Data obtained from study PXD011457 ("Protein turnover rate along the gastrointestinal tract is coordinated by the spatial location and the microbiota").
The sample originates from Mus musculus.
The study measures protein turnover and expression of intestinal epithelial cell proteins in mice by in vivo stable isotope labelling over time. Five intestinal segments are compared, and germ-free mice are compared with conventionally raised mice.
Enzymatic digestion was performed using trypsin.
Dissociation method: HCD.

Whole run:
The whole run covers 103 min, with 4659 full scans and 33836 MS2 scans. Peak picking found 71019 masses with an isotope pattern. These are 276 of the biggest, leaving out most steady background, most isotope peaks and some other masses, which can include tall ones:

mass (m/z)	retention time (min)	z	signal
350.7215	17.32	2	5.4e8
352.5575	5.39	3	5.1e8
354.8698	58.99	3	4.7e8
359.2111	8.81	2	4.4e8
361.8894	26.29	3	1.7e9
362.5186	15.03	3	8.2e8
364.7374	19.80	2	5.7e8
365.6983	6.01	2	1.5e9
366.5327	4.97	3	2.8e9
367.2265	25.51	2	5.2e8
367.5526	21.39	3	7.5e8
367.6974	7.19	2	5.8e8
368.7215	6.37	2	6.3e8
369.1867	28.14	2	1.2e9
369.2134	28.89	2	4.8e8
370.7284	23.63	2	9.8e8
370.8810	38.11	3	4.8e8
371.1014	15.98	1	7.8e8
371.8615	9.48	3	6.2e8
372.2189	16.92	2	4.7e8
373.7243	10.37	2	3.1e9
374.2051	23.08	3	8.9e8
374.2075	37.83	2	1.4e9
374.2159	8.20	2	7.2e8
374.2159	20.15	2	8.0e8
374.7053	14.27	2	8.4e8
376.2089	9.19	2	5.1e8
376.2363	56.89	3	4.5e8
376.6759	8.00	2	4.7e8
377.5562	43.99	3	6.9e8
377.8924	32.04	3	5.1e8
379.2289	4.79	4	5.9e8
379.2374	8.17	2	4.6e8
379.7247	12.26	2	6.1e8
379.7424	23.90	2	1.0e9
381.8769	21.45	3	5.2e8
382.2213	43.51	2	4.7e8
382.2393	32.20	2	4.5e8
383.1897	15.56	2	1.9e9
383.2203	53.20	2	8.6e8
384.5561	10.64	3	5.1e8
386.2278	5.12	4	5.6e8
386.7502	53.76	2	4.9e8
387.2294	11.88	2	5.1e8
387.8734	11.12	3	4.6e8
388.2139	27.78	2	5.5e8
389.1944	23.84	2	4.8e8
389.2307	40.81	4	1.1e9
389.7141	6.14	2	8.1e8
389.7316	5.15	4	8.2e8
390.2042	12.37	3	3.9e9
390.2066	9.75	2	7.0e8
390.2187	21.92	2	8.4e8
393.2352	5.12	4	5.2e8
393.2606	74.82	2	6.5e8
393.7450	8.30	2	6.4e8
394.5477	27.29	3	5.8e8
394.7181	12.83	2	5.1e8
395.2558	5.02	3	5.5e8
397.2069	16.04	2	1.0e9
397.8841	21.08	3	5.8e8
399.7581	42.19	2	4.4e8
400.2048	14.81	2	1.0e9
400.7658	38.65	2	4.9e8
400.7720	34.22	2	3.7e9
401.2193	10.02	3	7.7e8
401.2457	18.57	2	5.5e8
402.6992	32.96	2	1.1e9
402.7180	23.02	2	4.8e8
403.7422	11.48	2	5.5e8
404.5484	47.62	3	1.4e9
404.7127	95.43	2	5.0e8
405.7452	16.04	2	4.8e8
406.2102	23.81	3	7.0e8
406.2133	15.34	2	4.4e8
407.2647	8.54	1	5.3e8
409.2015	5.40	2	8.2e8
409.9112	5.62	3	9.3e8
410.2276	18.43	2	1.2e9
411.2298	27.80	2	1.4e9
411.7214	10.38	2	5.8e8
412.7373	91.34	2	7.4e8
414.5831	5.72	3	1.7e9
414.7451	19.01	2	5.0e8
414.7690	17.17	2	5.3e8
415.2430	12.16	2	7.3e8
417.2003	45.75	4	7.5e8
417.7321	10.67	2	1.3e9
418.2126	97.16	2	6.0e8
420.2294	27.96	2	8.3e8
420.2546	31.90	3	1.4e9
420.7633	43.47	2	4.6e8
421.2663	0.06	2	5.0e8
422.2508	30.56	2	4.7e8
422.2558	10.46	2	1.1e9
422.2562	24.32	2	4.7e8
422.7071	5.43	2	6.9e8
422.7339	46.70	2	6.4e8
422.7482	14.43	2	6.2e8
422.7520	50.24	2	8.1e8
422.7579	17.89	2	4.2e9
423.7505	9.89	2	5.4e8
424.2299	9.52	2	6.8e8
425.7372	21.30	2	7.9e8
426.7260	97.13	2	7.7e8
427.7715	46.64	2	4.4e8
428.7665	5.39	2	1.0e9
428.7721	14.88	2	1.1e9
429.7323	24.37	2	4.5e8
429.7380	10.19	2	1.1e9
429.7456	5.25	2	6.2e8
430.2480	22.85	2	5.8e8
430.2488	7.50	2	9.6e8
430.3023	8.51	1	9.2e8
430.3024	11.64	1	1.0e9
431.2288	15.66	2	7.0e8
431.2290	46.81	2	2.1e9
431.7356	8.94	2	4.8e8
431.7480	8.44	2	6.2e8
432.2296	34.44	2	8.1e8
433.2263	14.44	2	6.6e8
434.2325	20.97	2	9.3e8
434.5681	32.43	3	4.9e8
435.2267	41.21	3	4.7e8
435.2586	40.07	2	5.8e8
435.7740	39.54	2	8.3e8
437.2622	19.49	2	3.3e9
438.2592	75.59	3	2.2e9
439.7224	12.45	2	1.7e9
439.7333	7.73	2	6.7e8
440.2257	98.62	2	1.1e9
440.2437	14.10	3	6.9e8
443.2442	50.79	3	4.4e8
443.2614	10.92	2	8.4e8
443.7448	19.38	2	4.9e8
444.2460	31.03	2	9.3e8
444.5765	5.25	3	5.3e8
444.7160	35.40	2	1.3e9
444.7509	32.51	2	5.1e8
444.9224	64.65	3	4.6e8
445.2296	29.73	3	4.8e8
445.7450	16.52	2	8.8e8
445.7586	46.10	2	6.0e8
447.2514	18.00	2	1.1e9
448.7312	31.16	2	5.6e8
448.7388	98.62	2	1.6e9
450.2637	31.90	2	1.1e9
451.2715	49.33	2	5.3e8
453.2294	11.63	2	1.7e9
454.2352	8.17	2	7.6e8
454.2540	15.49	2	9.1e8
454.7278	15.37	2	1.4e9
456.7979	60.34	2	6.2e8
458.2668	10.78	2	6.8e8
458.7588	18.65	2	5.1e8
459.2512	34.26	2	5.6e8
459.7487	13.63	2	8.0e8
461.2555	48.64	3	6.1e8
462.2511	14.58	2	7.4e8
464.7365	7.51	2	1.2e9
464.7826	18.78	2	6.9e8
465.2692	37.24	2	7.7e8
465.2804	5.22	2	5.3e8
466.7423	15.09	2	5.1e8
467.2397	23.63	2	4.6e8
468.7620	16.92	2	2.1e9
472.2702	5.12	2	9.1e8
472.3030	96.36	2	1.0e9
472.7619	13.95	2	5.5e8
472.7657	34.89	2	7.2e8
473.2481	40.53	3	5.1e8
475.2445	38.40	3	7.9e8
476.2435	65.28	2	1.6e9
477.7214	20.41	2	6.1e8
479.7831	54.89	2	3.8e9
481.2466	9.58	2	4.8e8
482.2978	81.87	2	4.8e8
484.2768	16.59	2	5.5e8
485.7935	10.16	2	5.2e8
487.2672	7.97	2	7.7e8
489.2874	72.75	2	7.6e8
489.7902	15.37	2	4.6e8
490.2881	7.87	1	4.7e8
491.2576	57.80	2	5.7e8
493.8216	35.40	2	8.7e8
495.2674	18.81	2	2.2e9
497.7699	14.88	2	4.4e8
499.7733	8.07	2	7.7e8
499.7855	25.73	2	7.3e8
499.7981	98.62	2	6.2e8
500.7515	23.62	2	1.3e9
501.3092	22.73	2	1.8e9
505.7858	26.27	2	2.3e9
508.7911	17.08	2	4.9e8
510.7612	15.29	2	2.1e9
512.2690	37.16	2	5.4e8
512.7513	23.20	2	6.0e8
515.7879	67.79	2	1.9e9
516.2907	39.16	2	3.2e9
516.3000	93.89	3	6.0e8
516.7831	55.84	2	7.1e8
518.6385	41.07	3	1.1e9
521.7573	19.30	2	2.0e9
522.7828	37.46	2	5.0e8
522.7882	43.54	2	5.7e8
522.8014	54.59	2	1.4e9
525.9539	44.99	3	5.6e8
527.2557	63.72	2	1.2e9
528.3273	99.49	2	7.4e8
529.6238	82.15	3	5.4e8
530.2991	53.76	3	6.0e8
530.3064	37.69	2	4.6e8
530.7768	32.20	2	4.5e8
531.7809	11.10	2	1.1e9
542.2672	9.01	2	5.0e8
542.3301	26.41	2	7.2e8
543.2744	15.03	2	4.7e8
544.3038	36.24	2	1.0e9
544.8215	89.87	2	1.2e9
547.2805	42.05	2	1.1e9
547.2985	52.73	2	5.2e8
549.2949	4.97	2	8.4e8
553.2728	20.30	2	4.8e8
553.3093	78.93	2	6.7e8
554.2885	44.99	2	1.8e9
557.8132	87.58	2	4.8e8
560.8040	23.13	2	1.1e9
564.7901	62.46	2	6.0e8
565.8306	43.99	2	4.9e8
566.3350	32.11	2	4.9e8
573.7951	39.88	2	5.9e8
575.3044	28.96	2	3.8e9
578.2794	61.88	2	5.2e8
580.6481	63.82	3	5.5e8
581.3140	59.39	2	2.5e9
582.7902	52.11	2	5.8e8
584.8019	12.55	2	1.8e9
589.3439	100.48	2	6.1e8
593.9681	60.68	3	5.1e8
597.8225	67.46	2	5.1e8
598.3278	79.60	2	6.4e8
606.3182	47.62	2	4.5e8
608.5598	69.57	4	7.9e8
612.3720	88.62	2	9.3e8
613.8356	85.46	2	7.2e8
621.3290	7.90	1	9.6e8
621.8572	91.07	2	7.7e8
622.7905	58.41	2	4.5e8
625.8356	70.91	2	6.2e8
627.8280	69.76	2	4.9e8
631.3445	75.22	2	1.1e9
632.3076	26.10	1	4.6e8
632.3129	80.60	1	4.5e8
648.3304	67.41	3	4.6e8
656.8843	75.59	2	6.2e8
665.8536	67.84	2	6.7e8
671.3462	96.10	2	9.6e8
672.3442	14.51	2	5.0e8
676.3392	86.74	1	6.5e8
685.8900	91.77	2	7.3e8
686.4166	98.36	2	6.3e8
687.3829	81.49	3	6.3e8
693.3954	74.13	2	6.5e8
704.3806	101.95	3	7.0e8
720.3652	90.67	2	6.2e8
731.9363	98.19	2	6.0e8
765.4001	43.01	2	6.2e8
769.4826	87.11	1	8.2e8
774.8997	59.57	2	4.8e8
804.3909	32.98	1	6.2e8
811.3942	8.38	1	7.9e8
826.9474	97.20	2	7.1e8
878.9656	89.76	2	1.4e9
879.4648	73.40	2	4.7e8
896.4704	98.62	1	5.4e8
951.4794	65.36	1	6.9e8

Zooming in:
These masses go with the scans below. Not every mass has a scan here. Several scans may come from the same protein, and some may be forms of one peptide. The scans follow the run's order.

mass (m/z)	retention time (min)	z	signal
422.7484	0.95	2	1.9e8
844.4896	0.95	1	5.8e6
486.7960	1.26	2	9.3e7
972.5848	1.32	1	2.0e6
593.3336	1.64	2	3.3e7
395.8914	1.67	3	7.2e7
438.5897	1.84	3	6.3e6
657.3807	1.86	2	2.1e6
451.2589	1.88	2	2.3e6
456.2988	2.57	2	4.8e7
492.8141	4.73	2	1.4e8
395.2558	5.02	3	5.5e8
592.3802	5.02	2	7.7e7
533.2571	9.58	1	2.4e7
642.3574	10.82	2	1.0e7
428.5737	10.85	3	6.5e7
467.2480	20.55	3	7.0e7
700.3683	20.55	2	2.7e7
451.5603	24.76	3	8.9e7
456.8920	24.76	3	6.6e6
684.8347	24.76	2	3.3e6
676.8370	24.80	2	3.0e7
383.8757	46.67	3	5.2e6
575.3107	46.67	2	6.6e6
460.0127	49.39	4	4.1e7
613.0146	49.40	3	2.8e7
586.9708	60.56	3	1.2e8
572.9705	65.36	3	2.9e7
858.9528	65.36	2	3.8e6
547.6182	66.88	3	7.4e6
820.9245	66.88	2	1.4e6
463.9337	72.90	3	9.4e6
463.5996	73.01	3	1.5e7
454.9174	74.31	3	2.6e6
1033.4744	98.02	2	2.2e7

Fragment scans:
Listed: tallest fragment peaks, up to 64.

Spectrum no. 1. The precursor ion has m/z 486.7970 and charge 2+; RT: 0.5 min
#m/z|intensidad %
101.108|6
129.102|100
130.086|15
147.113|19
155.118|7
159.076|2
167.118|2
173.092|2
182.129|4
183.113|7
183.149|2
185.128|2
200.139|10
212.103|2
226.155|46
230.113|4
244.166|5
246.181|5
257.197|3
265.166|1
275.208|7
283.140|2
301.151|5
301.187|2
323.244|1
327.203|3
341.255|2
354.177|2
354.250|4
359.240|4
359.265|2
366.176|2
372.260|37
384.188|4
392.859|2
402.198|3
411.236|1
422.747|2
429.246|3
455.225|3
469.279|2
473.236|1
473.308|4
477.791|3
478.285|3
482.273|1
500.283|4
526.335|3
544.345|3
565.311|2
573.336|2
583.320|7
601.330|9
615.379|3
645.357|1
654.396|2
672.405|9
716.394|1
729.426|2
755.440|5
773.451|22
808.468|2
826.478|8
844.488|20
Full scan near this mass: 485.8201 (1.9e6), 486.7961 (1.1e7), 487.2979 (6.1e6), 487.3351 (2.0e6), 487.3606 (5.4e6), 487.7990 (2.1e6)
Labelled peaks:
147.113	y1+ +K
275.208	y2+ +K
372.260	y3+ +P
473.308	y4+ +T
544.345	y5+ +A
615.379	y6+ +A
672.405	y7+ +G
773.451	y8+ +T
844.488	y9+ +A
422.747	y9++
200.139	b2+ +KA
301.187	b3+ +T
429.246	b5+ +GA
500.283	b6+ +A
601.330	b7+ +T
826.478	b9+ +PK
129.102	y1-H2O+
130.086	y1-NH3+
257.197	y2-H2O+
354.250	y3-H2O+
526.335	y5-H2O+
654.396	y7-H2O+
755.440	y8-H2O+
182.129	b2-H2O+
183.113	b2-NH3+
411.236	b5-H2O+
482.273	b6-H2O+
583.320	b7-H2O+
808.468	b9-H2O+
101.108	a1+
573.336	a7+
477.791	parent-H2O++
478.285	parent-NH3++
159.076	internal TG
173.092	internal AT
212.103	internal ATG-H2O
226.155	internal PK
230.113	internal ATG
301.151	internal ATGA
327.203	internal TPK
ID: KATGAATPKK (prob. 0.99)

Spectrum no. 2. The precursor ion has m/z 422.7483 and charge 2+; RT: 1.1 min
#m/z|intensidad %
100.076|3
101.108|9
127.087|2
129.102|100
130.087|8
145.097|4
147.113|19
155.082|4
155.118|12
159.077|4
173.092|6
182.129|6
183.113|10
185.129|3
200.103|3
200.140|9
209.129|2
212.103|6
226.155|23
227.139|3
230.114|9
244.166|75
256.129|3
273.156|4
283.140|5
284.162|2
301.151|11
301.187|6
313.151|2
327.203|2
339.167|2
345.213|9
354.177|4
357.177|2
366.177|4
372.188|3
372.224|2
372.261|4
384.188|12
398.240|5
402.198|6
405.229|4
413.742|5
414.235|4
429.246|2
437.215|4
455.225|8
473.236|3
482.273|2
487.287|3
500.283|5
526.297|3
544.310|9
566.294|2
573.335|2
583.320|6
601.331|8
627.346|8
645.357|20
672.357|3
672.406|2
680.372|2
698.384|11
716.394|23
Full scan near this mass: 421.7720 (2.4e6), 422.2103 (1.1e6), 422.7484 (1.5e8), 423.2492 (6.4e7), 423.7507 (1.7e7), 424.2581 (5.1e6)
Compared with scan 1, the neutral mass is about 128.10 Da lighter. Shared peaks include that scan's b2+, b3+, b5+, b6+, b7+ and y1+. Moved by the same mass: scan 1's b9+ to 698.384 (b8+ here), y3+ to 244.166 (y2+ here), y4+ to 345.213 (y3+ here), y6+ to 487.287 (y5+ here), y7+ to 544.310 (y6+ here).
Labelled peaks:
147.113	y1+ +K
244.166	y2+ +P
345.213	y3+ +T
487.287	y5+ +AA
544.310	y6+ +G
645.357	y7+ +T
716.394	y8+ +A
200.140	b2+ +KA
301.187	b3+ +T
429.246	b5+ +GA
500.283	b6+ +A
601.331	b7+ +T
698.384	b8+ +P
129.102	y1-H2O+
130.087	y1-NH3+
226.155	y2-H2O+
227.139	y2-NH3+
327.203	y3-H2O+
398.240	y4-H2O+
526.297	y6-H2O+
627.346	y7-H2O+
182.129	b2-H2O+
183.113	b2-NH3+
284.162	b3-NH3+
482.273	b6-H2O+
583.320	b7-H2O+
680.372	b8-H2O+
101.108	a1+
573.335	a7+
413.742	parent-H2O++
414.235	parent-NH3++
145.097	internal AT-CO
155.082	internal AT-H2O
159.077	internal TG
173.092	internal AT
200.103	internal GAA
212.103	internal ATG-H2O
230.114	internal ATG
301.151	internal ATGA
ID: KATGAATPK (prob. 0.99)

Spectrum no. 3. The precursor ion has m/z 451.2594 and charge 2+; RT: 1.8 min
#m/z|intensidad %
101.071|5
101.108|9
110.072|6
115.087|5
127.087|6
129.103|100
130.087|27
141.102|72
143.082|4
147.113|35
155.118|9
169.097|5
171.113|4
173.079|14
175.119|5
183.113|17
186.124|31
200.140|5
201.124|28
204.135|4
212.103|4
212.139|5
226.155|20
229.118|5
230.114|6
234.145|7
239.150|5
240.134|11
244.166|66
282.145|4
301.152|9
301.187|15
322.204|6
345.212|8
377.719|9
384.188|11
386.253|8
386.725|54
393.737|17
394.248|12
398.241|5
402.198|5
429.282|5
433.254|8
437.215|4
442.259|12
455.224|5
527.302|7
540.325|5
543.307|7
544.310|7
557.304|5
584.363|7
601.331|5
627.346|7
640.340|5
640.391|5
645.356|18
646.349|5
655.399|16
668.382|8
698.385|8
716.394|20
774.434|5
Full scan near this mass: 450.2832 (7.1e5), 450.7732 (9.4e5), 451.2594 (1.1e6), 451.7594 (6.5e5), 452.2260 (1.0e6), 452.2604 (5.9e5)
Compared with scan 2, this peptide measures about 57.02 Da heavier. The peaks in common include scan 2's y1+, y2+, y3+, y6+, y7+ and y8+. Moved by the same mass: that scan's b6+ to 557.304.
Labelled peaks:
147.113	y1+ +K
244.166	y2+ +P
345.212	y3+ +T
544.310	y6+ +GAA
645.356	y7+ +T
716.394	y8+ +A
186.124	b1+ +(cam)-K
557.304	b6+
129.103	y1-H2O+
130.087	y1-NH3+
226.155	y2-H2O+
398.241	y4-H2O+
627.346	y7-H2O+
698.385	y8-H2O+
239.150	b2-H2O+
240.134	b2-NH3+
640.340	b7-H2O+
212.103	internal ATG-H2O
230.114	internal ATG
301.152	internal ATGA
101.108	imm. K
ID: (cam)-KATGAATPK (prob. 0.65); else K(cam)ATGAATPK (prob. 0.05)

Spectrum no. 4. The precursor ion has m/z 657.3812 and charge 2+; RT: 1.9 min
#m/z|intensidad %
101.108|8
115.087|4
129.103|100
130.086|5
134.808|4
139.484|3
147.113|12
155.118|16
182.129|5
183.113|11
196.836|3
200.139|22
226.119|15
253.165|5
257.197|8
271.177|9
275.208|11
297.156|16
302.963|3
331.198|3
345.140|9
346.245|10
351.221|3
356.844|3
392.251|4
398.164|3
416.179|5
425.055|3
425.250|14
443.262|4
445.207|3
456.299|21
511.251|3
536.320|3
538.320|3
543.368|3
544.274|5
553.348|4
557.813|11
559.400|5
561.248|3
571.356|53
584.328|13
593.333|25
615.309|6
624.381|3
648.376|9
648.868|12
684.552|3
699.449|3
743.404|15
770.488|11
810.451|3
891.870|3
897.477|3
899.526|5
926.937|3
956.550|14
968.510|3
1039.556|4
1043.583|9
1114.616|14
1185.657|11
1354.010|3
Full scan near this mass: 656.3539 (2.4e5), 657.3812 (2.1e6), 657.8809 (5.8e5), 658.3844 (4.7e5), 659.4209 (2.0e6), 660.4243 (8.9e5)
Labelled peaks:
147.113	y1+ +K
275.208	y2+ +K
346.245	y3+ +A
571.356	y5+ +PQ
699.449	y6+ +K
770.488	y7+ +A
899.526	y8+ +E
956.550	y9+ +G
1043.583	y10+ +S
1114.616	y11+ +A
557.813	y11++
1185.657	y12+ +A
593.333	y12++
200.139	b2+ +KA
271.177	b3+ +A
544.274	b6+ +SGE
615.309	b7+ +A
743.404	b8+ +K
968.510	b10+ +PQ
1039.556	b11+ +A
584.328	b12++ +K
129.103	y1-H2O+
130.086	y1-NH3+
257.197	y2-H2O+
182.129	b2-H2O+
183.113	b2-NH3+
253.165	b3-H2O+
101.108	a1+
648.376	parent-H2O++
648.868	parent-NH3++
226.119	internal PQ
297.156	internal PQA
345.140	internal ASGE
425.250	internal AKPQ
ID: KAASGEAKPQAKK (prob. 0.99)

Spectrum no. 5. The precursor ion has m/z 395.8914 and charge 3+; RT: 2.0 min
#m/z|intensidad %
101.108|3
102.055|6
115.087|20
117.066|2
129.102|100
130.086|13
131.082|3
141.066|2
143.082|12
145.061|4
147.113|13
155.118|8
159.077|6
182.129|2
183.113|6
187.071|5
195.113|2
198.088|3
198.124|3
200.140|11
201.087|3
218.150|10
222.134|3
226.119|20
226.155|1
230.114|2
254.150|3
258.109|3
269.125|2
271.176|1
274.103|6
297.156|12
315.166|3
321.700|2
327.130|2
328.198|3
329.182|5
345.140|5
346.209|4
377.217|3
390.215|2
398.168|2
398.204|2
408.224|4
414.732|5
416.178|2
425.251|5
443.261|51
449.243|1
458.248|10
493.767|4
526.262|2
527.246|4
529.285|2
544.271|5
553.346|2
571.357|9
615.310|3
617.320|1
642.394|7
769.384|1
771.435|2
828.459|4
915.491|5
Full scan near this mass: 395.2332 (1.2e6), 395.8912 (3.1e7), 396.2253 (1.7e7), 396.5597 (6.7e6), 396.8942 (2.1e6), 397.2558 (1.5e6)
Compared with scan 4, the neutral mass is about 128.10 Da lighter. The peaks in common include scan 4's b2+, b3+, b6+, b7+ and y1+. Shifted by that mass: scan 4's y3+ to 218.150 (y2+ here), y5+ to 443.261 (y4+ here), y6+ to 571.357 (y5+ here), y7+ to 642.394 (y6+ here), y8+ to 771.435 (y7+ here).
Labelled peaks:
147.113	y1+ +K
218.150	y2+ +A
346.209	y3+ +Q
443.261	y4+ +P
222.134	y4++
571.357	y5+ +K
642.394	y6+ +A
321.700	y6++
771.435	y7+ +E
828.459	y8+ +G
414.732	y8++
915.491	y9+ +S
458.248	y9++
493.767	y10++ +A
529.285	y11++ +A
200.140	b2+ +KA
271.176	b3+ +A
544.271	b6+ +SGE
615.310	b7+ +A
129.102	y1-H2O+
130.086	y1-NH3+
328.198	y3-H2O+
329.182	y3-NH3+
425.251	y4-H2O+
377.217	y7-H2O++
449.243	y9-H2O++
182.129	b2-H2O+
183.113	b2-NH3+
254.150	b3-NH3+
398.204	b5-NH3+
526.262	b6-H2O+
527.246	b6-NH3+
101.108	a1+
390.215	parent-NH3+++
115.087	internal AA-CO
117.066	internal SG-CO
131.082	internal AS-CO
141.066	internal AS-H2O
143.082	internal AA
145.061	internal SG
159.077	internal AS
187.071	internal GE
198.124	internal PQ-CO
201.087	internal EA
226.119	internal PQ
226.155	internal KP
230.114	internal AAS
258.109	internal GEA
274.103	internal SGE
297.156	internal PQA
345.140	internal ASGE
102.055	imm. E
ID: KAASGEAKPQAK (prob. 0.99)

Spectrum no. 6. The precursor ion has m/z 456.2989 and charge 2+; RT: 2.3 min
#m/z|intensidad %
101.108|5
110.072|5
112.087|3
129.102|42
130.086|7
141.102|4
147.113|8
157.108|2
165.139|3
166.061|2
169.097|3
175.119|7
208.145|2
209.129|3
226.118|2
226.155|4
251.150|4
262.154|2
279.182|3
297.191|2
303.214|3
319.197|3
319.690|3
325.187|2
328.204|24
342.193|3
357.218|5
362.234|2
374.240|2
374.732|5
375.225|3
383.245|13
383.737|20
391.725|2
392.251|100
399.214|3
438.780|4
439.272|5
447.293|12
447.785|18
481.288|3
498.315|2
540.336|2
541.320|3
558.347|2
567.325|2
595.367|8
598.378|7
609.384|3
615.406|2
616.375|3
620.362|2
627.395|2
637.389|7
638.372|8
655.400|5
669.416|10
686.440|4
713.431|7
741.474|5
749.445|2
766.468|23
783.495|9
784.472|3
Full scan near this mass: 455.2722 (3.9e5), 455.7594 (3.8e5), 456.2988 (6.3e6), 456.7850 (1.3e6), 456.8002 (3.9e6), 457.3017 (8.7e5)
Labelled peaks:
147.113	y1+ +K
303.214	y2+ +R
615.406	y5+ +GVR
686.440	y6+ +A
783.495	y7+ +P
392.251	y7++
226.155	b2+ +KP
297.191	b3+ +A
609.384	b6+ +GVR
383.245	b7++ +R
129.102	y1-H2O+
130.086	y1-NH3+
598.378	y5-NH3+
669.416	y6-NH3+
766.468	y7-NH3+
383.737	y7-NH3++
208.145	b2-H2O+
209.129	b2-NH3+
279.182	b3-H2O+
169.097	b4-NH3++
374.240	b7-H2O++
374.732	b7-NH3++
101.108	a1+
447.293	parent-H2O++
447.785	parent-NH3++
226.118	internal PAG
325.187	internal PAGV
481.288	internal PAGVR
637.389	internal PAGVRR
112.087	imm. R-NH3
ID: KPAGVRRK (prob. 0.99)

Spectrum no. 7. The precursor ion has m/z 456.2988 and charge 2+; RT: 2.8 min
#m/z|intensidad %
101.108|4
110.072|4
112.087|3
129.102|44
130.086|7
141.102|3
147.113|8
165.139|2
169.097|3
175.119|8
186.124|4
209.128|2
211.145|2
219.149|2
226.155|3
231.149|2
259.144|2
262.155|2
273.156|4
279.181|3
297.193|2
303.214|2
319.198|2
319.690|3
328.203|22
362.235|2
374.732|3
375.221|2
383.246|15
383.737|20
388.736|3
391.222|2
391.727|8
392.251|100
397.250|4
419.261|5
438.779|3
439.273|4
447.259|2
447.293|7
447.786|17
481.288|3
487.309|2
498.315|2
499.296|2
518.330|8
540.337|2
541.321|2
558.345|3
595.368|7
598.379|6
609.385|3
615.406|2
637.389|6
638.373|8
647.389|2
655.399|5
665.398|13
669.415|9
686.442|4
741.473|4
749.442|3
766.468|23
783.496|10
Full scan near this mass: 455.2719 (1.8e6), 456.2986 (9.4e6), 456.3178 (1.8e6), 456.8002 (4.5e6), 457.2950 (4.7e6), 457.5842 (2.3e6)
Same precursor as scan 6. Shared peaks include scan 6's b6+, b7++, y1+, y2+, y5+, y6+, y7+ and y7++.
Labelled peaks:
147.113	y1+ +K
303.214	y2+ +R
615.406	y5+ +GVR
686.442	y6+ +A
783.496	y7+ +P
392.251	y7++
226.155	b2+ +KP
297.193	b3+ +A
609.385	b6+ +GVR
383.246	b7++ +R
129.102	y1-H2O+
130.086	y1-NH3+
598.379	y5-NH3+
669.415	y6-NH3+
766.468	y7-NH3+
383.737	y7-NH3++
209.128	b2-NH3+
279.181	b3-H2O+
169.097	b4-NH3++
374.732	b7-NH3++
101.108	a1+
447.293	parent-H2O++
447.786	parent-NH3++
481.288	internal PAGVR
637.389	internal PAGVRR
112.087	imm. R-NH3
ID: KPAGVRRK (prob. 0.99)

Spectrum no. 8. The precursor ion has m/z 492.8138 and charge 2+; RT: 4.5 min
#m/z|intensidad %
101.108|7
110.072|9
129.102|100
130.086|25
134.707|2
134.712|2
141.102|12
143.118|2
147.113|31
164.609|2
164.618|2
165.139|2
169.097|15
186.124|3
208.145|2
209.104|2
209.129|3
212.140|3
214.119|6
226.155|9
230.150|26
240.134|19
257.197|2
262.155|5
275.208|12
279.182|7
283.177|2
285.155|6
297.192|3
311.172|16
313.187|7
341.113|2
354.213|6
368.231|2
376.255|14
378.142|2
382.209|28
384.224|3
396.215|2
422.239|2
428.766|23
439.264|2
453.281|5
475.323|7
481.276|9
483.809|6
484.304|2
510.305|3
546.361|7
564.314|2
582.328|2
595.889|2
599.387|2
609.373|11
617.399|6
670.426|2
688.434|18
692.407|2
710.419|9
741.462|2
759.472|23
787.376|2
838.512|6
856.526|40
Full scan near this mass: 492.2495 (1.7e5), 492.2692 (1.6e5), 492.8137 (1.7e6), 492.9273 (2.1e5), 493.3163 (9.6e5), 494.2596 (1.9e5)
Labelled peaks:
147.113	y1+ +K
275.208	y2+ +K
376.255	y3+ +T
475.323	y4+ +V
546.361	y5+ +A
617.399	y6+ +A
688.434	y7+ +A
759.472	y8+ +A
856.526	y9+ +P
428.766	y9++
226.155	b2+ +KP
297.192	b3+ +A
368.231	b4+ +A
439.264	b5+ +A
510.305	b6+ +A
609.373	b7+ +V
710.419	b8+ +T
838.512	b9+ +K
129.102	y1-H2O+
130.086	y1-NH3+
257.197	y2-H2O+
599.387	y6-H2O+
670.426	y7-H2O+
741.462	y8-H2O+
208.145	b2-H2O+
209.129	b2-NH3+
279.182	b3-H2O+
422.239	b5-NH3+
692.407	b8-H2O+
101.108	a1+
483.809	parent-H2O++
484.304	parent-NH3++
141.102	internal PA-CO
169.097	internal PA
212.140	internal TK-H2O
214.119	internal AAA
230.150	internal TK
240.134	internal PAA
285.155	internal AAAA
311.172	internal PAAA
313.187	internal AAAV
382.209	internal PAAAA
481.276	internal PAAAAV
ID: KPAAAAVTKK (prob. 0.99)

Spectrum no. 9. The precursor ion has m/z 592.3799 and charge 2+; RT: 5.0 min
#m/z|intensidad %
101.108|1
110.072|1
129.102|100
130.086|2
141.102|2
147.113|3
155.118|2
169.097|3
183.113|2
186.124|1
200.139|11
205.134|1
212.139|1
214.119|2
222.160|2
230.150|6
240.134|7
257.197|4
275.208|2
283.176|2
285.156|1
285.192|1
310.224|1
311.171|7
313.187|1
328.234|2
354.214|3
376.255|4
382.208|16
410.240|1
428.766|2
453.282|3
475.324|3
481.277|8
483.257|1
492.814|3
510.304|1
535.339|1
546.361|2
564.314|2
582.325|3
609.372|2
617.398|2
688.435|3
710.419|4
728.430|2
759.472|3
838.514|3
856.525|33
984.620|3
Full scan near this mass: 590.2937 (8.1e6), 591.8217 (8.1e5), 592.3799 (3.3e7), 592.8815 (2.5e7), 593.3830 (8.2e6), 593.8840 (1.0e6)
Relative to scan 8, this peptide measures about 199.13 Da heavier. Recurring here: scan 8's y3+, y4+, y5+, y6+, y7+, y8+, y9+ and y9++.
Labelled peaks:
147.113	y1+ +K
275.208	y2+ +K
376.255	y3+ +T
475.324	y4+ +V
546.361	y5+ +A
617.398	y6+ +A
688.435	y7+ +A
759.472	y8+ +A
856.525	y9+ +P
428.766	y9++
984.620	y10+ +K
492.814	y10++
200.139	b2+ +AK
328.234	b3+ +K
129.102	y1-H2O+
130.086	y1-NH3+
257.197	y2-H2O+
838.514	y9-H2O+
183.113	b2-NH3+
310.224	b3-H2O+
214.119	internal AAA
240.134	internal PAA
285.156	internal AAAA
311.171	internal PAAA
313.187	internal AAAV
382.208	internal PAAAA
481.277	internal PAAAAV
101.108	imm. K
ID: AKKPAAAAVTKK (prob. 0.99)

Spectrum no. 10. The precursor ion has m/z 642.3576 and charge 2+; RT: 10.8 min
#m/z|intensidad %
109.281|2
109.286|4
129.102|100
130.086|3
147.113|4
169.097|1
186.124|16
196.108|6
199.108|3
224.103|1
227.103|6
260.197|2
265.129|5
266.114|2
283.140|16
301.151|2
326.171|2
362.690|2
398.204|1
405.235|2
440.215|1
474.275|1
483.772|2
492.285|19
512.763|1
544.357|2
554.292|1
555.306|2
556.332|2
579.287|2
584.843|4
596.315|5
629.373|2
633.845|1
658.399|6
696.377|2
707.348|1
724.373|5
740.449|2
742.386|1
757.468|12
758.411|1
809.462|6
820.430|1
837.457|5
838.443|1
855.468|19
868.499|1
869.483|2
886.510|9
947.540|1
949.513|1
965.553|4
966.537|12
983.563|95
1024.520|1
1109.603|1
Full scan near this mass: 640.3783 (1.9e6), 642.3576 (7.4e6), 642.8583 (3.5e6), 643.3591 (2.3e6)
Labelled peaks:
147.113	y1+ +K
260.197	y2+ +I
544.357	y4+ +RQ
658.399	y5+ +N
757.468	y6+ +V
886.510	y7+ +E
983.563	y8+ +P
492.285	y8++
556.332	y9++ +K
584.843	y10++ +G
301.151	b3+ +DGK
398.204	b4+ +P
1024.520	b9+
512.763	b9++
129.102	y1-H2O+
130.086	y1-NH3+
868.499	y7-H2O+
869.483	y7-NH3+
965.553	y8-H2O+
966.537	y8-NH3+
483.772	y8-NH3++
283.140	b3-H2O+
440.215	b8-NH3++
633.845	parent-NH3++
186.124	internal GK
199.108	internal PE-CO
227.103	internal PE
326.171	internal PEV
596.315	internal PEVNR
724.373	internal PEVNRQ
ID: DGKPEVNRQIK (prob. 0.99)

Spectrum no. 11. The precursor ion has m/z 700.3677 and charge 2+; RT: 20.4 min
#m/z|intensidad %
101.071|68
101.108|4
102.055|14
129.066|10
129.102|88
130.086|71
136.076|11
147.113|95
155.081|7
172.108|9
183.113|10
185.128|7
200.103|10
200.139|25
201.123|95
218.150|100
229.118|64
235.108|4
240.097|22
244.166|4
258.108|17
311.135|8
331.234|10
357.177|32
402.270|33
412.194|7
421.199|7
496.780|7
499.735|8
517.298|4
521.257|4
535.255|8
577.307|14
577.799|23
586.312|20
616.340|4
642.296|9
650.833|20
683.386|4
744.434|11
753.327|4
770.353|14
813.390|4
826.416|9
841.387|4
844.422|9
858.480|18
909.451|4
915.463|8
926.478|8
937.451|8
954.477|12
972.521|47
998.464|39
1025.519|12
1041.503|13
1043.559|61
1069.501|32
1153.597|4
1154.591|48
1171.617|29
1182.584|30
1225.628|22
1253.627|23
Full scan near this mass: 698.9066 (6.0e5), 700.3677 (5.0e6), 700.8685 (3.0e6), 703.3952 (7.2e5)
Labelled peaks:
147.113	y1+ +K
218.150	y2+ +A
331.234	y3+ +L
402.270	y4+ +A
517.298	y5+ +D
744.434	y7+ +AR
858.480	y8+ +N
972.521	y9+ +N
1043.559	y10+ +A
1171.617	y11+ +Q
586.312	y11++
650.833	y12++ +E
229.118	b2+ +VE
357.177	b3+ +Q
998.464	b9+
499.735	b9++
1069.501	b10+ +A
535.255	b10++
1182.584	b11+ +L
1253.627	b12+ +A
129.102	y1-H2O+
130.086	y1-NH3+
200.139	y2-H2O+
1153.597	y11-H2O+
1154.591	y11-NH3+
577.307	y11-H2O++
577.799	y11-NH3++
201.123	a2+
1041.503	a10+
1225.628	a12+
172.108	internal QA-CO
185.128	internal AL
200.103	internal QA
240.097	internal EQ-H2O
258.108	internal EQ
101.071	imm. Q
101.108	imm. K
102.055	imm. E
ID: VEQANNARDALAK (prob. 0.99)

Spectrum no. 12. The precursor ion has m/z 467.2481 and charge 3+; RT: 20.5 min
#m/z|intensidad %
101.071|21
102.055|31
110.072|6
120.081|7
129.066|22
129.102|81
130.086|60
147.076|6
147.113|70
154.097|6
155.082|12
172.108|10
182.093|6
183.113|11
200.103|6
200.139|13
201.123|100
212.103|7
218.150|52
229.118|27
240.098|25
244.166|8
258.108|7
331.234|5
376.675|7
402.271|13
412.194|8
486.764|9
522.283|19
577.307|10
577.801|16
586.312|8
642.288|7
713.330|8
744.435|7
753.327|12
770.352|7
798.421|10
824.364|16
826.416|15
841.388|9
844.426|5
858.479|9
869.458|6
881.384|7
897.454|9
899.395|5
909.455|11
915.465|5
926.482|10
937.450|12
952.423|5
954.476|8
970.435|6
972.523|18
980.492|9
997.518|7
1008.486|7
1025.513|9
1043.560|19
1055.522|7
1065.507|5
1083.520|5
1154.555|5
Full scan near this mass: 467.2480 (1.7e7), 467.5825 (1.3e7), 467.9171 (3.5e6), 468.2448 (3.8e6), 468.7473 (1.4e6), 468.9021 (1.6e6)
The same neutral mass as scan 11, in a different charge state and at about the same time. The peaks in common include scan 11's y2+, y3+, y4+, y7+, y8+, y9+, y10+ and y11++.
Labelled peaks:
147.113	y1+ +K
218.150	y2+ +A
331.234	y3+ +L
402.271	y4+ +A
744.435	y7+ +ARD
858.479	y8+ +N
972.523	y9+ +N
486.764	y9++
1043.560	y10+ +A
522.283	y10++
586.312	y11++ +Q
229.118	b2+ +VE
129.102	y1-H2O+
130.086	y1-NH3+
200.139	y2-H2O+
577.307	y11-H2O++
577.801	y11-NH3++
201.123	a2+
172.108	internal QA-CO
200.103	internal QA
240.098	internal EQ-H2O
258.108	internal EQ
101.071	imm. Q
102.055	imm. E
ID: VEQANNARDALAK (prob. 0.99)

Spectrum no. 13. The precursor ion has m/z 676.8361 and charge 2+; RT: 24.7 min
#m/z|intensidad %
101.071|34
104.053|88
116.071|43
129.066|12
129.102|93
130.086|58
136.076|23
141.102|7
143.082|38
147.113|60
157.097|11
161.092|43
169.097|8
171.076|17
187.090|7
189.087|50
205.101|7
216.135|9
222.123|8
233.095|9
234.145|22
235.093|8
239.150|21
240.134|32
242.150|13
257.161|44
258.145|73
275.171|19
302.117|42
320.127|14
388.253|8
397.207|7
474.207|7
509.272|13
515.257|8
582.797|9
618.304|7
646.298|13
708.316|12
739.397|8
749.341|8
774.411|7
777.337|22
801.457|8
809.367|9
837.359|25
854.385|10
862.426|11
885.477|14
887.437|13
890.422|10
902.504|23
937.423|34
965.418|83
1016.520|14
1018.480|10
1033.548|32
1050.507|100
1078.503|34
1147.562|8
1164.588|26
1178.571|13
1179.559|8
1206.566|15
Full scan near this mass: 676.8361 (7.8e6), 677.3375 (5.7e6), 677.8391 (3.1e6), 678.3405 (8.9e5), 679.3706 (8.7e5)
Labelled peaks:
147.113	y1+ +K
275.171	y2+ +Q
388.253	y3+ +I
801.457	y6+ +REQ
902.504	y7+ +T
1033.548	y8+ +M
1164.588	y9+ +M
582.797	y9++
189.087	b2+ +ST
320.127	b3+ +M
708.316	b6+ +MTR
837.359	b7+ +E
965.418	b8+ +Q
1078.503	b9+ +I
1206.566	b10+ +Q
129.102	y1-H2O+
130.086	y1-NH3+
257.161	y2-H2O+
258.145	y2-NH3+
885.477	y7-NH3+
1016.520	y8-NH3+
1147.562	y9-NH3+
171.076	b2-H2O+
302.117	b3-H2O+
474.207	b8-H2O++
161.092	a2+
809.367	a7+
937.423	a8+
1050.507	a9+
1178.571	a10+
205.101	internal TM-CO
233.095	internal TM
242.150	internal QI
515.257	internal TREQ
101.071	imm. Q
104.053	imm. M
ID: STMMTREQIQK (prob. 0.99)

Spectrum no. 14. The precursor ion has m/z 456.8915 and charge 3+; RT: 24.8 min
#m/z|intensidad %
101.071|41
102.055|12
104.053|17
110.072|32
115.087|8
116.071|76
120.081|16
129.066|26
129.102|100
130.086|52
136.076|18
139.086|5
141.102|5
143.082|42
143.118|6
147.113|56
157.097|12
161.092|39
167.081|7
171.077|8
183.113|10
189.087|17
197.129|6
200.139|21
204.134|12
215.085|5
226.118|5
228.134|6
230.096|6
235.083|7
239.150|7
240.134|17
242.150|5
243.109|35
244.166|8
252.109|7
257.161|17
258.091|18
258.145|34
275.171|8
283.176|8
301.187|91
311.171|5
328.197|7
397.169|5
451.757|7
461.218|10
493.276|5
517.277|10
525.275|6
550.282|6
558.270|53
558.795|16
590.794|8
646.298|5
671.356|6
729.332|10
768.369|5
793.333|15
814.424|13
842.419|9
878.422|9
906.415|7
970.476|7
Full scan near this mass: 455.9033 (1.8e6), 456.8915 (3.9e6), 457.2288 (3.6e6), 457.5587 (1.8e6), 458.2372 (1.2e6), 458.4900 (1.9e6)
Relative to scan 13, the neutral mass is about 16.00 Da heavier. Recurring here: scan 13's b2+, y1+ and y2+. Moved by the same mass, divided by the ion's charge: that scan's y9++ to 590.794.
Labelled peaks:
147.113	y1+ +K
275.171	y2+ +Q
451.757	y7++
525.275	y8++ +M(ox)
590.794	y9++ +M
189.087	b2+ +ST
129.102	y1-H2O+
130.086	y1-NH3+
257.161	y2-H2O+
258.145	y2-NH3+
493.276	y8-CH4SO++
558.795	y9-CH4SO++
171.077	b2-H2O+
161.092	a2+
101.071	imm. Q
102.055	imm. E
104.053	imm. M
ID: STMM(ox)TREQIQK (prob. 0.70); else STM(ox)MTREQIQK (prob. 0.25)
Probably co-isolated: GANLPC(cam)PGK (2+, m/z 457.23): b2+ 129.066, y2+ 204.134, b3+ 243.109, y3+ 301.187, y4+ 461.218, y5+ 558.270, y6+ 671.356

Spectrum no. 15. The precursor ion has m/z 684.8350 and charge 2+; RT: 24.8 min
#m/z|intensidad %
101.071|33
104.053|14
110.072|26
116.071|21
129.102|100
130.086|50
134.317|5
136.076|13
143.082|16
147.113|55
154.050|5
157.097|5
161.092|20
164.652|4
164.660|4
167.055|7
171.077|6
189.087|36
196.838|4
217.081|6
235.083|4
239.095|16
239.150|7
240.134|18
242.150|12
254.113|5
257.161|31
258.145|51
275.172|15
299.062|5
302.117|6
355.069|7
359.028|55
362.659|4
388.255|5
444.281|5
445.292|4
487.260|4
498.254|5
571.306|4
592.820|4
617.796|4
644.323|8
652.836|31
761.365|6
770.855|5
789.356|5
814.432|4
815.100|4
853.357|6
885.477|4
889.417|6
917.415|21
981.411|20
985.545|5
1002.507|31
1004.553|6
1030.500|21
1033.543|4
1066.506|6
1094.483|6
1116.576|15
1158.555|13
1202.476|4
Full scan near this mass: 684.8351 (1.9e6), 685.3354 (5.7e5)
Relative to scan 13, the neutral mass is about 16.00 Da heavier. Shared peaks include that scan's b2+, y1+, y2+ and y3+. Moved by the same mass: that scan's b7+ to 853.357, b8+ to 981.411.
Labelled peaks:
147.113	y1+ +K
275.172	y2+ +Q
388.255	y3+ +I
189.087	b2+ +ST
362.659	b6++
853.357	b7+ +E
981.411	b8+ +Q
129.102	y1-H2O+
130.086	y1-NH3+
257.161	y2-H2O+
258.145	y2-NH3+
885.477	y7-NH3+
985.545	y8-CH4SO+
1116.576	y9-CH4SO+
171.077	b2-H2O+
302.117	b3-H2O+
789.356	b7-CH4SO+
917.415	b8-CH4SO+
1030.500	b9-CH4SO+
1158.555	b10-CH4SO+
161.092	a2+
652.836	parent-CH4SO++
101.071	imm. Q
104.053	imm. M
ID: STMM(ox)TREQIQK (prob. 0.90); else STM(ox)MTREQIQK (prob. 0.10)

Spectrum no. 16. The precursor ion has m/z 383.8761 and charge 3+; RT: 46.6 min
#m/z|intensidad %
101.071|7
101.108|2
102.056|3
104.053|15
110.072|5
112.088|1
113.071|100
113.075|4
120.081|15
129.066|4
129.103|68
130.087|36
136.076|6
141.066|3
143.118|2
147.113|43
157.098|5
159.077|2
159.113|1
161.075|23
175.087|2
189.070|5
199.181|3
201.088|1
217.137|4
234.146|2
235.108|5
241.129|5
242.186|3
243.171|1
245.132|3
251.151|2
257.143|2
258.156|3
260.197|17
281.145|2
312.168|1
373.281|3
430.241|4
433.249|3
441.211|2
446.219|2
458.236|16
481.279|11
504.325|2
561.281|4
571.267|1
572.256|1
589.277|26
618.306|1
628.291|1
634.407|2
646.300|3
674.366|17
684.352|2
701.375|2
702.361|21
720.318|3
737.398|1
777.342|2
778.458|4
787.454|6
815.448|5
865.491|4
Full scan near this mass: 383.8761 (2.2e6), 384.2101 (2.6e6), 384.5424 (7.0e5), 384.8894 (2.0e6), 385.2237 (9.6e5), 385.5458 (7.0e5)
Labelled peaks:
147.113	y1+ +K
260.197	y2+ +L
373.281	y3+ +I
504.325	y4+ +M
481.279	y8++
189.070	b2+ +GM
446.219	b4+ +TR
646.300	b6+ +AE
777.342	b7+ +M
129.103	y1-H2O+
130.087	y1-NH3+
242.186	y2-H2O+
243.171	y2-NH3+
628.291	b6-H2O+
161.075	a2+
618.306	a6+
458.236	internal TRAE
101.108	imm. K
102.056	imm. E
104.053	imm. M
112.088	imm. R-NH3
ID: GMTRAEMILK (prob. 0.99)

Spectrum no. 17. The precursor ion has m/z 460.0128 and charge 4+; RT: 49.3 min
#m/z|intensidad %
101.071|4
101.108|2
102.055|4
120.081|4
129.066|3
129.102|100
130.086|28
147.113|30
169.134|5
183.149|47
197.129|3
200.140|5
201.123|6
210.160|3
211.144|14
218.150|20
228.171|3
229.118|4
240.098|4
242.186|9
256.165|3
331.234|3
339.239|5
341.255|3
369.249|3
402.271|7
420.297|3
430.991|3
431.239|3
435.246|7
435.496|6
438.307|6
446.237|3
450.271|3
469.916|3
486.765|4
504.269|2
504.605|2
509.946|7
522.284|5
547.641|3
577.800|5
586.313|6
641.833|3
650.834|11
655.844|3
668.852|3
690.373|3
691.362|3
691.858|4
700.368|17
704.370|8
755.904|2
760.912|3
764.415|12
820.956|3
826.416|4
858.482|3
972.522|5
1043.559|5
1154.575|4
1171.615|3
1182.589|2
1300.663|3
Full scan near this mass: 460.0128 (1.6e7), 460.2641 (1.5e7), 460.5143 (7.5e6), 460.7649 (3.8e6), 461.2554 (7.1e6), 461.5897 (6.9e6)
Compared with scan 12, this peptide measures about 437.30 Da heavier. The peaks in common include that scan's y3+, y4+, y8+, y9+, y9++, y10+, y10++ and y11++.
Labelled peaks:
147.113	y1+ +K
218.150	y2+ +A
331.234	y3+ +L
402.271	y4+ +A
858.482	y8+
972.522	y9+ +N
486.765	y9++
1043.559	y10+ +A
522.284	y10++
1171.615	y11+ +Q
586.313	y11++
1300.663	y12+ +E
650.834	y12++
700.368	y13++ +V
764.415	y14++ +K
509.946	y14+++
820.956	y15++ +L
547.641	y15+++
435.246	y16++++ +P
197.129	b2+ +VP
438.307	b4+ +LK
129.102	y1-H2O+
130.086	y1-NH3+
200.140	y2-H2O+
201.123	y2-NH3+
577.800	y11-NH3++
641.833	y12-H2O++
691.362	y13-H2O++
691.858	y13-NH3++
755.904	y14-NH3++
420.297	b4-H2O+
211.144	b4-NH3++
169.134	a2+
228.171	internal KV
229.118	internal VE
242.186	internal LK
256.165	internal ALA
339.239	internal PLK
341.255	internal LKV
101.071	imm. Q
101.108	imm. K
102.055	imm. E
435.496	y16++++ isotope
ID: VPLKVEQANNARDALAK (prob. 0.99)

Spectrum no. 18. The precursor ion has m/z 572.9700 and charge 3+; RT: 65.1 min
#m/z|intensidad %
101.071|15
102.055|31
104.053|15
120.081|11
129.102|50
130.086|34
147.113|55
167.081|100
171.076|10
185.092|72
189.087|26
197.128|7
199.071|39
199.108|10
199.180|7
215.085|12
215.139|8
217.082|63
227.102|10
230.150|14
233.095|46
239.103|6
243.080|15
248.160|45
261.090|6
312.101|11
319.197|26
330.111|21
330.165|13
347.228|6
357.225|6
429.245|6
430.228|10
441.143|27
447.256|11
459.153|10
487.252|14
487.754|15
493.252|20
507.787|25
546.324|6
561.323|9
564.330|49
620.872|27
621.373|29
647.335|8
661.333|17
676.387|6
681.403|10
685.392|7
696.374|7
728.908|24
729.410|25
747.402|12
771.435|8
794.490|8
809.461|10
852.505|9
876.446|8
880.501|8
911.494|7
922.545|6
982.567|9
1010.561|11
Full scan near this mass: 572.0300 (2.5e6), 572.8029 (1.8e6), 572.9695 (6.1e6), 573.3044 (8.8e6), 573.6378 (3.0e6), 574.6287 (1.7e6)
Labelled peaks:
147.113	y1+ +K
248.160	y2+ +T
319.197	y3+ +A
447.256	y4+ +Q
546.324	y5+ +V
771.435	y8+ +GPA
507.787	y10++ +SR
564.330	y11++ +L
620.872	y12++ +I
685.392	y13++ +E
728.908	y14++ +S
261.090	b2+ +EM
129.102	y1-H2O+
130.086	y1-NH3+
230.150	y2-H2O+
429.245	y4-H2O+
430.228	y4-NH3+
676.387	y13-H2O++
243.080	b2-H2O+
330.111	b3-H2O+
459.153	b4-H2O+
102.055	a1+
233.095	a2+
189.087	internal SE-CO
199.071	internal SE-H2O
217.082	internal SE
330.165	internal SEI
357.225	internal LSR
101.071	imm. Q
104.053	imm. M
621.373	y12++ isotope
729.410	y14++ isotope
ID: EMSEILSRGPAVQATK (prob. 0.99)

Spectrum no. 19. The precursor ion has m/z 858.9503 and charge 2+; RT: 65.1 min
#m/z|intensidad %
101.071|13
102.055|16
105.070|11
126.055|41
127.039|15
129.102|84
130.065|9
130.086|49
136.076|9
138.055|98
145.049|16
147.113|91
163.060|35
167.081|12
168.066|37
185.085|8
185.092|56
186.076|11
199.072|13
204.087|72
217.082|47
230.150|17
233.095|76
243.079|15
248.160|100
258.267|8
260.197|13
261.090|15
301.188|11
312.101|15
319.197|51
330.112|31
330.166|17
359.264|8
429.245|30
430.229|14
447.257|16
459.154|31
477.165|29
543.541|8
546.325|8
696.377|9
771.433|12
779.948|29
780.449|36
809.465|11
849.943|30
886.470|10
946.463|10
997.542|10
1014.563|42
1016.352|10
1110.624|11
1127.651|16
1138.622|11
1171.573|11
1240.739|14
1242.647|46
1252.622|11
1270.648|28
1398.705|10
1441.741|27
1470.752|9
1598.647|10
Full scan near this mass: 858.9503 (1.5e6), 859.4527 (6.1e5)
The same neutral mass as scan 18, in a different charge state and at about the same time. Recurring here: that scan's b2+, y1+, y2+, y3+, y4+, y5+ and y8+.
Labelled peaks:
147.113	y1+ +K
248.160	y2+ +T
319.197	y3+ +A
447.257	y4+ +Q
546.325	y5+ +V
771.433	y8+ +GPA
1014.563	y10+ +SR
1127.651	y11+ +L
1240.739	y12+ +I
261.090	b2+ +EM
477.165	b4+ +SE
946.463	b8+
1171.573	b11+ +GPA
1270.648	b12+ +V
1398.705	b13+ +Q
129.102	y1-H2O+
130.086	y1-NH3+
230.150	y2-H2O+
301.188	y3-H2O+
429.245	y4-H2O+
430.229	y4-NH3+
997.542	y10-NH3+
1110.624	y11-NH3+
243.079	b2-H2O+
330.112	b3-H2O+
459.154	b4-H2O+
102.055	a1+
233.095	a2+
1242.647	a12+
849.943	parent-H2O++
199.072	internal SE-H2O
217.082	internal SE
330.166	internal SEI
101.071	imm. Q
ID: EMSEILSRGPAVQATK (prob. 0.99)

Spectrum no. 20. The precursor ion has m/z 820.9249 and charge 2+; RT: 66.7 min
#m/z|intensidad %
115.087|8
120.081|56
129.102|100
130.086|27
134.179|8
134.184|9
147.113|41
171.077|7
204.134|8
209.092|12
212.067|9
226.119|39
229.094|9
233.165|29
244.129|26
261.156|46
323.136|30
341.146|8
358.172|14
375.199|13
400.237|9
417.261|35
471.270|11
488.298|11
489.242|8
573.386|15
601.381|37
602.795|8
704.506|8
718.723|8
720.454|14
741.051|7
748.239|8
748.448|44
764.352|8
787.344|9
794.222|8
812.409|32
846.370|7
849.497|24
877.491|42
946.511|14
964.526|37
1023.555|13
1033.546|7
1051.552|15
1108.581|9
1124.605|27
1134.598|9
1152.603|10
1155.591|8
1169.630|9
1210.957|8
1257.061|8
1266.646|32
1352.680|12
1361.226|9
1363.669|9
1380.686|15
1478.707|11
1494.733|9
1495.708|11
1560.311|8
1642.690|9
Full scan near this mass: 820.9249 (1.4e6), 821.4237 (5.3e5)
Labelled peaks:
147.113	y1+ +K
375.199	y3+ +NN
489.242	y4+ +N
764.352	y7+ +SST
261.156	b2+ +FI
417.261	b3+ +R
488.298	b4+ +A
601.381	b5+ +L
748.448	b6+ +F
877.491	b7+ +E
964.526	b8+ +S
1051.552	b9+ +S
1152.603	b10+ +T
1266.646	b11+ +N
1380.686	b12+ +N
1494.733	b13+ +N
129.102	y1-H2O+
130.086	y1-NH3+
244.129	y2-NH3+
358.172	y3-NH3+
400.237	b3-NH3+
471.270	b4-NH3+
946.511	b8-H2O+
1033.546	b9-H2O+
1134.598	b10-H2O+
1363.669	b12-NH3+
233.165	a2+
573.386	a5+
720.454	a6+
849.497	a7+
1023.555	a9+
1124.605	a10+
812.409	parent-NH3++
229.094	internal NN
120.081	imm. F
ID: FIRALFESSTNNNK (prob. 0.99)

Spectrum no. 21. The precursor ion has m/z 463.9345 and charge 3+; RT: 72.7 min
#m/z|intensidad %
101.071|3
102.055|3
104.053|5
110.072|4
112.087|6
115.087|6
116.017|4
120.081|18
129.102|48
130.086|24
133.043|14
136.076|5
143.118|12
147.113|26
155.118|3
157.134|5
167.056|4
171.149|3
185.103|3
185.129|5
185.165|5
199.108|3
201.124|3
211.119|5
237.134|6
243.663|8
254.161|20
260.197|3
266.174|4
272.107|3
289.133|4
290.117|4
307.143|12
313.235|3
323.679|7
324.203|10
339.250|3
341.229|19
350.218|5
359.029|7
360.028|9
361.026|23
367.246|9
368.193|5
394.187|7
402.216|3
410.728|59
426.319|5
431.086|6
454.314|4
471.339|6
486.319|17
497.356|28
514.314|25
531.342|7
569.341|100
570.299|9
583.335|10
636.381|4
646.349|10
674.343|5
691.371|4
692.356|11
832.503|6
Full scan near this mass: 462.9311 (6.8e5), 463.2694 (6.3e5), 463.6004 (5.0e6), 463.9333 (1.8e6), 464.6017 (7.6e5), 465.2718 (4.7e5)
Labelled peaks:
147.113	y1+ +K
307.143	y2+ +C(cam)
410.728	y6++
185.129	b2+ +LA
341.229	b3+ +R
454.314	b4+ +L
569.341	b5+ +D
129.102	y1-H2O+
130.086	y1-NH3+
289.133	y2-H2O+
290.117	y2-NH3+
402.216	y6-NH3++
324.203	b3-NH3+
157.134	a2+
313.235	a3+
426.319	a4+
254.161	internal PR
367.246	internal PRL
514.314	internal PRLF
674.343	internal PRLFC(cam)
112.087	imm. R-NH3
120.081	imm. F
133.043	imm. C(cam)
ID: LARLDPRLFC(cam)K as its M+1 isotope (prob. 0.99)

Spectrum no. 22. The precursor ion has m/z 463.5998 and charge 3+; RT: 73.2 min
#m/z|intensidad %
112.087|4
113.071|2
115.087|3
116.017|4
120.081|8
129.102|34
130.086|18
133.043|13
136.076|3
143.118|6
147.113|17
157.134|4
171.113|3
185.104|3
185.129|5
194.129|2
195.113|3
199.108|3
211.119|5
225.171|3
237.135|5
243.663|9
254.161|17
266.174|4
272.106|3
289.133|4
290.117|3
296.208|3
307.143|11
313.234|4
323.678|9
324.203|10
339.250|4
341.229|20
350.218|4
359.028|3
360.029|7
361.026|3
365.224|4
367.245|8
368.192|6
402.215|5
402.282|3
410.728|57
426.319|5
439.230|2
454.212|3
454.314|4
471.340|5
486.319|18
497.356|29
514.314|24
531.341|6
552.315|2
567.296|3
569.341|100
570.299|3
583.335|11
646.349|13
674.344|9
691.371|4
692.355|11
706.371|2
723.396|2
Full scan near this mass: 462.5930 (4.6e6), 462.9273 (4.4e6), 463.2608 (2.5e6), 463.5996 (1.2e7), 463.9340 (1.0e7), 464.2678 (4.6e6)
Labelled peaks:
147.113	y1+ +K
307.143	y2+ +C(cam)
454.212	y3+ +F
567.296	y4+ +L
723.396	y5+ +R
410.728	y6++ +P
185.129	b2+ +LA
341.229	b3+ +R
454.314	b4+ +L
569.341	b5+ +D
129.102	y1-H2O+
130.086	y1-NH3+
289.133	y2-H2O+
290.117	y2-NH3+
706.371	y5-NH3+
402.215	y6-NH3++
324.203	b3-NH3+
552.315	b5-NH3+
157.134	a2+
313.234	a3+
426.319	a4+
254.161	internal PR
367.245	internal PRL
514.314	internal PRLF
674.344	internal PRLFC(cam)
112.087	imm. R-NH3
120.081	imm. F
133.043	imm. C(cam)
ID: LARLDPRLFC(cam)K (prob. 0.99)

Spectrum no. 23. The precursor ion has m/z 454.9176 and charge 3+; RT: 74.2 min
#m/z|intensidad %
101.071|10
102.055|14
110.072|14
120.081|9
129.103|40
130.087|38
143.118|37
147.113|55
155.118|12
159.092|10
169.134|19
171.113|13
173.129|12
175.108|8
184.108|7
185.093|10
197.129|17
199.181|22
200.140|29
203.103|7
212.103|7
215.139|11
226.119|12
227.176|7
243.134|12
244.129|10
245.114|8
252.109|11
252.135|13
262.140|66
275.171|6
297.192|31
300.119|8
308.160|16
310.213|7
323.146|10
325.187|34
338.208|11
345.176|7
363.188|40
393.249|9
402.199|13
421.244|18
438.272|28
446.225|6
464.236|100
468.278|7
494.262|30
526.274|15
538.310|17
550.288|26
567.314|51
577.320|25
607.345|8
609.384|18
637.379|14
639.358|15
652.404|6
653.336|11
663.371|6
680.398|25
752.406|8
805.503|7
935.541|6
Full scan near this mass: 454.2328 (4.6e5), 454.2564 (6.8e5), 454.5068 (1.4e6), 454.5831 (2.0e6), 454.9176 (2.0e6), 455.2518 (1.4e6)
Labelled peaks: no ion series assigned
ID: no confident match

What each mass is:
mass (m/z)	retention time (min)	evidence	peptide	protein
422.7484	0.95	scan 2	KATGAATPK	H1-2 (or a close relative)
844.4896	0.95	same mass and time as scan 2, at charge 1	KATGAATPK	H1-2 (or a close relative)
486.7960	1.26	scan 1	KATGAATPKK	H1-2 (or a close relative)
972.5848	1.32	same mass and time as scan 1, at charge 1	KATGAATPKK	H1-2 (or a close relative)
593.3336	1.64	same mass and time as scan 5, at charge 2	KAASGEAKPQAK	H1-2
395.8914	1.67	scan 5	KAASGEAKPQAK	H1-2
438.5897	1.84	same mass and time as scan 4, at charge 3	KAASGEAKPQAKK	H1-2
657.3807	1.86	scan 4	KAASGEAKPQAKK	H1-2
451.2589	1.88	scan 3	(cam)-KATGAATPK (uncertain)	H1-2 (or a close relative), if the peptide is right
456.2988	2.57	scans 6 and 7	KPAGVRRK	H1-2
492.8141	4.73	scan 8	KPAAAAVTKK	H1-2
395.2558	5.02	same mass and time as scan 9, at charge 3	AKKPAAAAVTKK	H1-2
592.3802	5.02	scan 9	AKKPAAAAVTKK	H1-2
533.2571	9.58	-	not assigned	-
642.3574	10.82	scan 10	DGKPEVNRQIK	Myo6
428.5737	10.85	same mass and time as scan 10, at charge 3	DGKPEVNRQIK	Myo6
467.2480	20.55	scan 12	VEQANNARDALAK	Myo6
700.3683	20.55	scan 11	VEQANNARDALAK	Myo6
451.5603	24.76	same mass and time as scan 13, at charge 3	STMMTREQIQK	Myo6
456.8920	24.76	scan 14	STMM(ox)TREQIQK (site uncertain)	Myo6
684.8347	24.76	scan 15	STMM(ox)TREQIQK (site uncertain)	Myo6
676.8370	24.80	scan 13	STMMTREQIQK	Myo6
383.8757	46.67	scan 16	GMTRAEMILK	Vps53
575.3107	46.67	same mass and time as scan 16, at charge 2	GMTRAEMILK	Vps53
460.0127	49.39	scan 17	VPLKVEQANNARDALAK	Myo6
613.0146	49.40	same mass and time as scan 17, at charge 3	VPLKVEQANNARDALAK	Myo6
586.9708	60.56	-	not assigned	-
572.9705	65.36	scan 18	EMSEILSRGPAVQATK	a variant or close relative of Myo6
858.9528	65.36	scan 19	EMSEILSRGPAVQATK	a variant or close relative of Myo6
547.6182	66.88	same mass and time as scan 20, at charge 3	FIRALFESSTNNNK	Myo6
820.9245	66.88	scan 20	FIRALFESSTNNNK	Myo6
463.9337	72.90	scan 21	LARLDPRLFC(cam)K as its M+1 isotope	Myo6
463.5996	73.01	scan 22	LARLDPRLFC(cam)K	Myo6
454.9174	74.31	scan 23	not assigned	-
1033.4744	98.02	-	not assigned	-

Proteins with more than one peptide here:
- Scans 1, 2, 4, 5, 6, 7, 8 and 9: 7 peptides of Histone H1.2 (H1-2, P15864). These scans cover residues 27-34, 110-122, 140-149 and 158-169 of its 212 residues. 2 of the peptides could also come from a close relative. Scan 3 may belong here too.
- Scans 10, 11, 12, 13, 14, 15, 17, 18, 19, 20, 21 and 22: 7 peptides of Unconventional myosin-VI (Myo6, Q64331) or of its close relatives.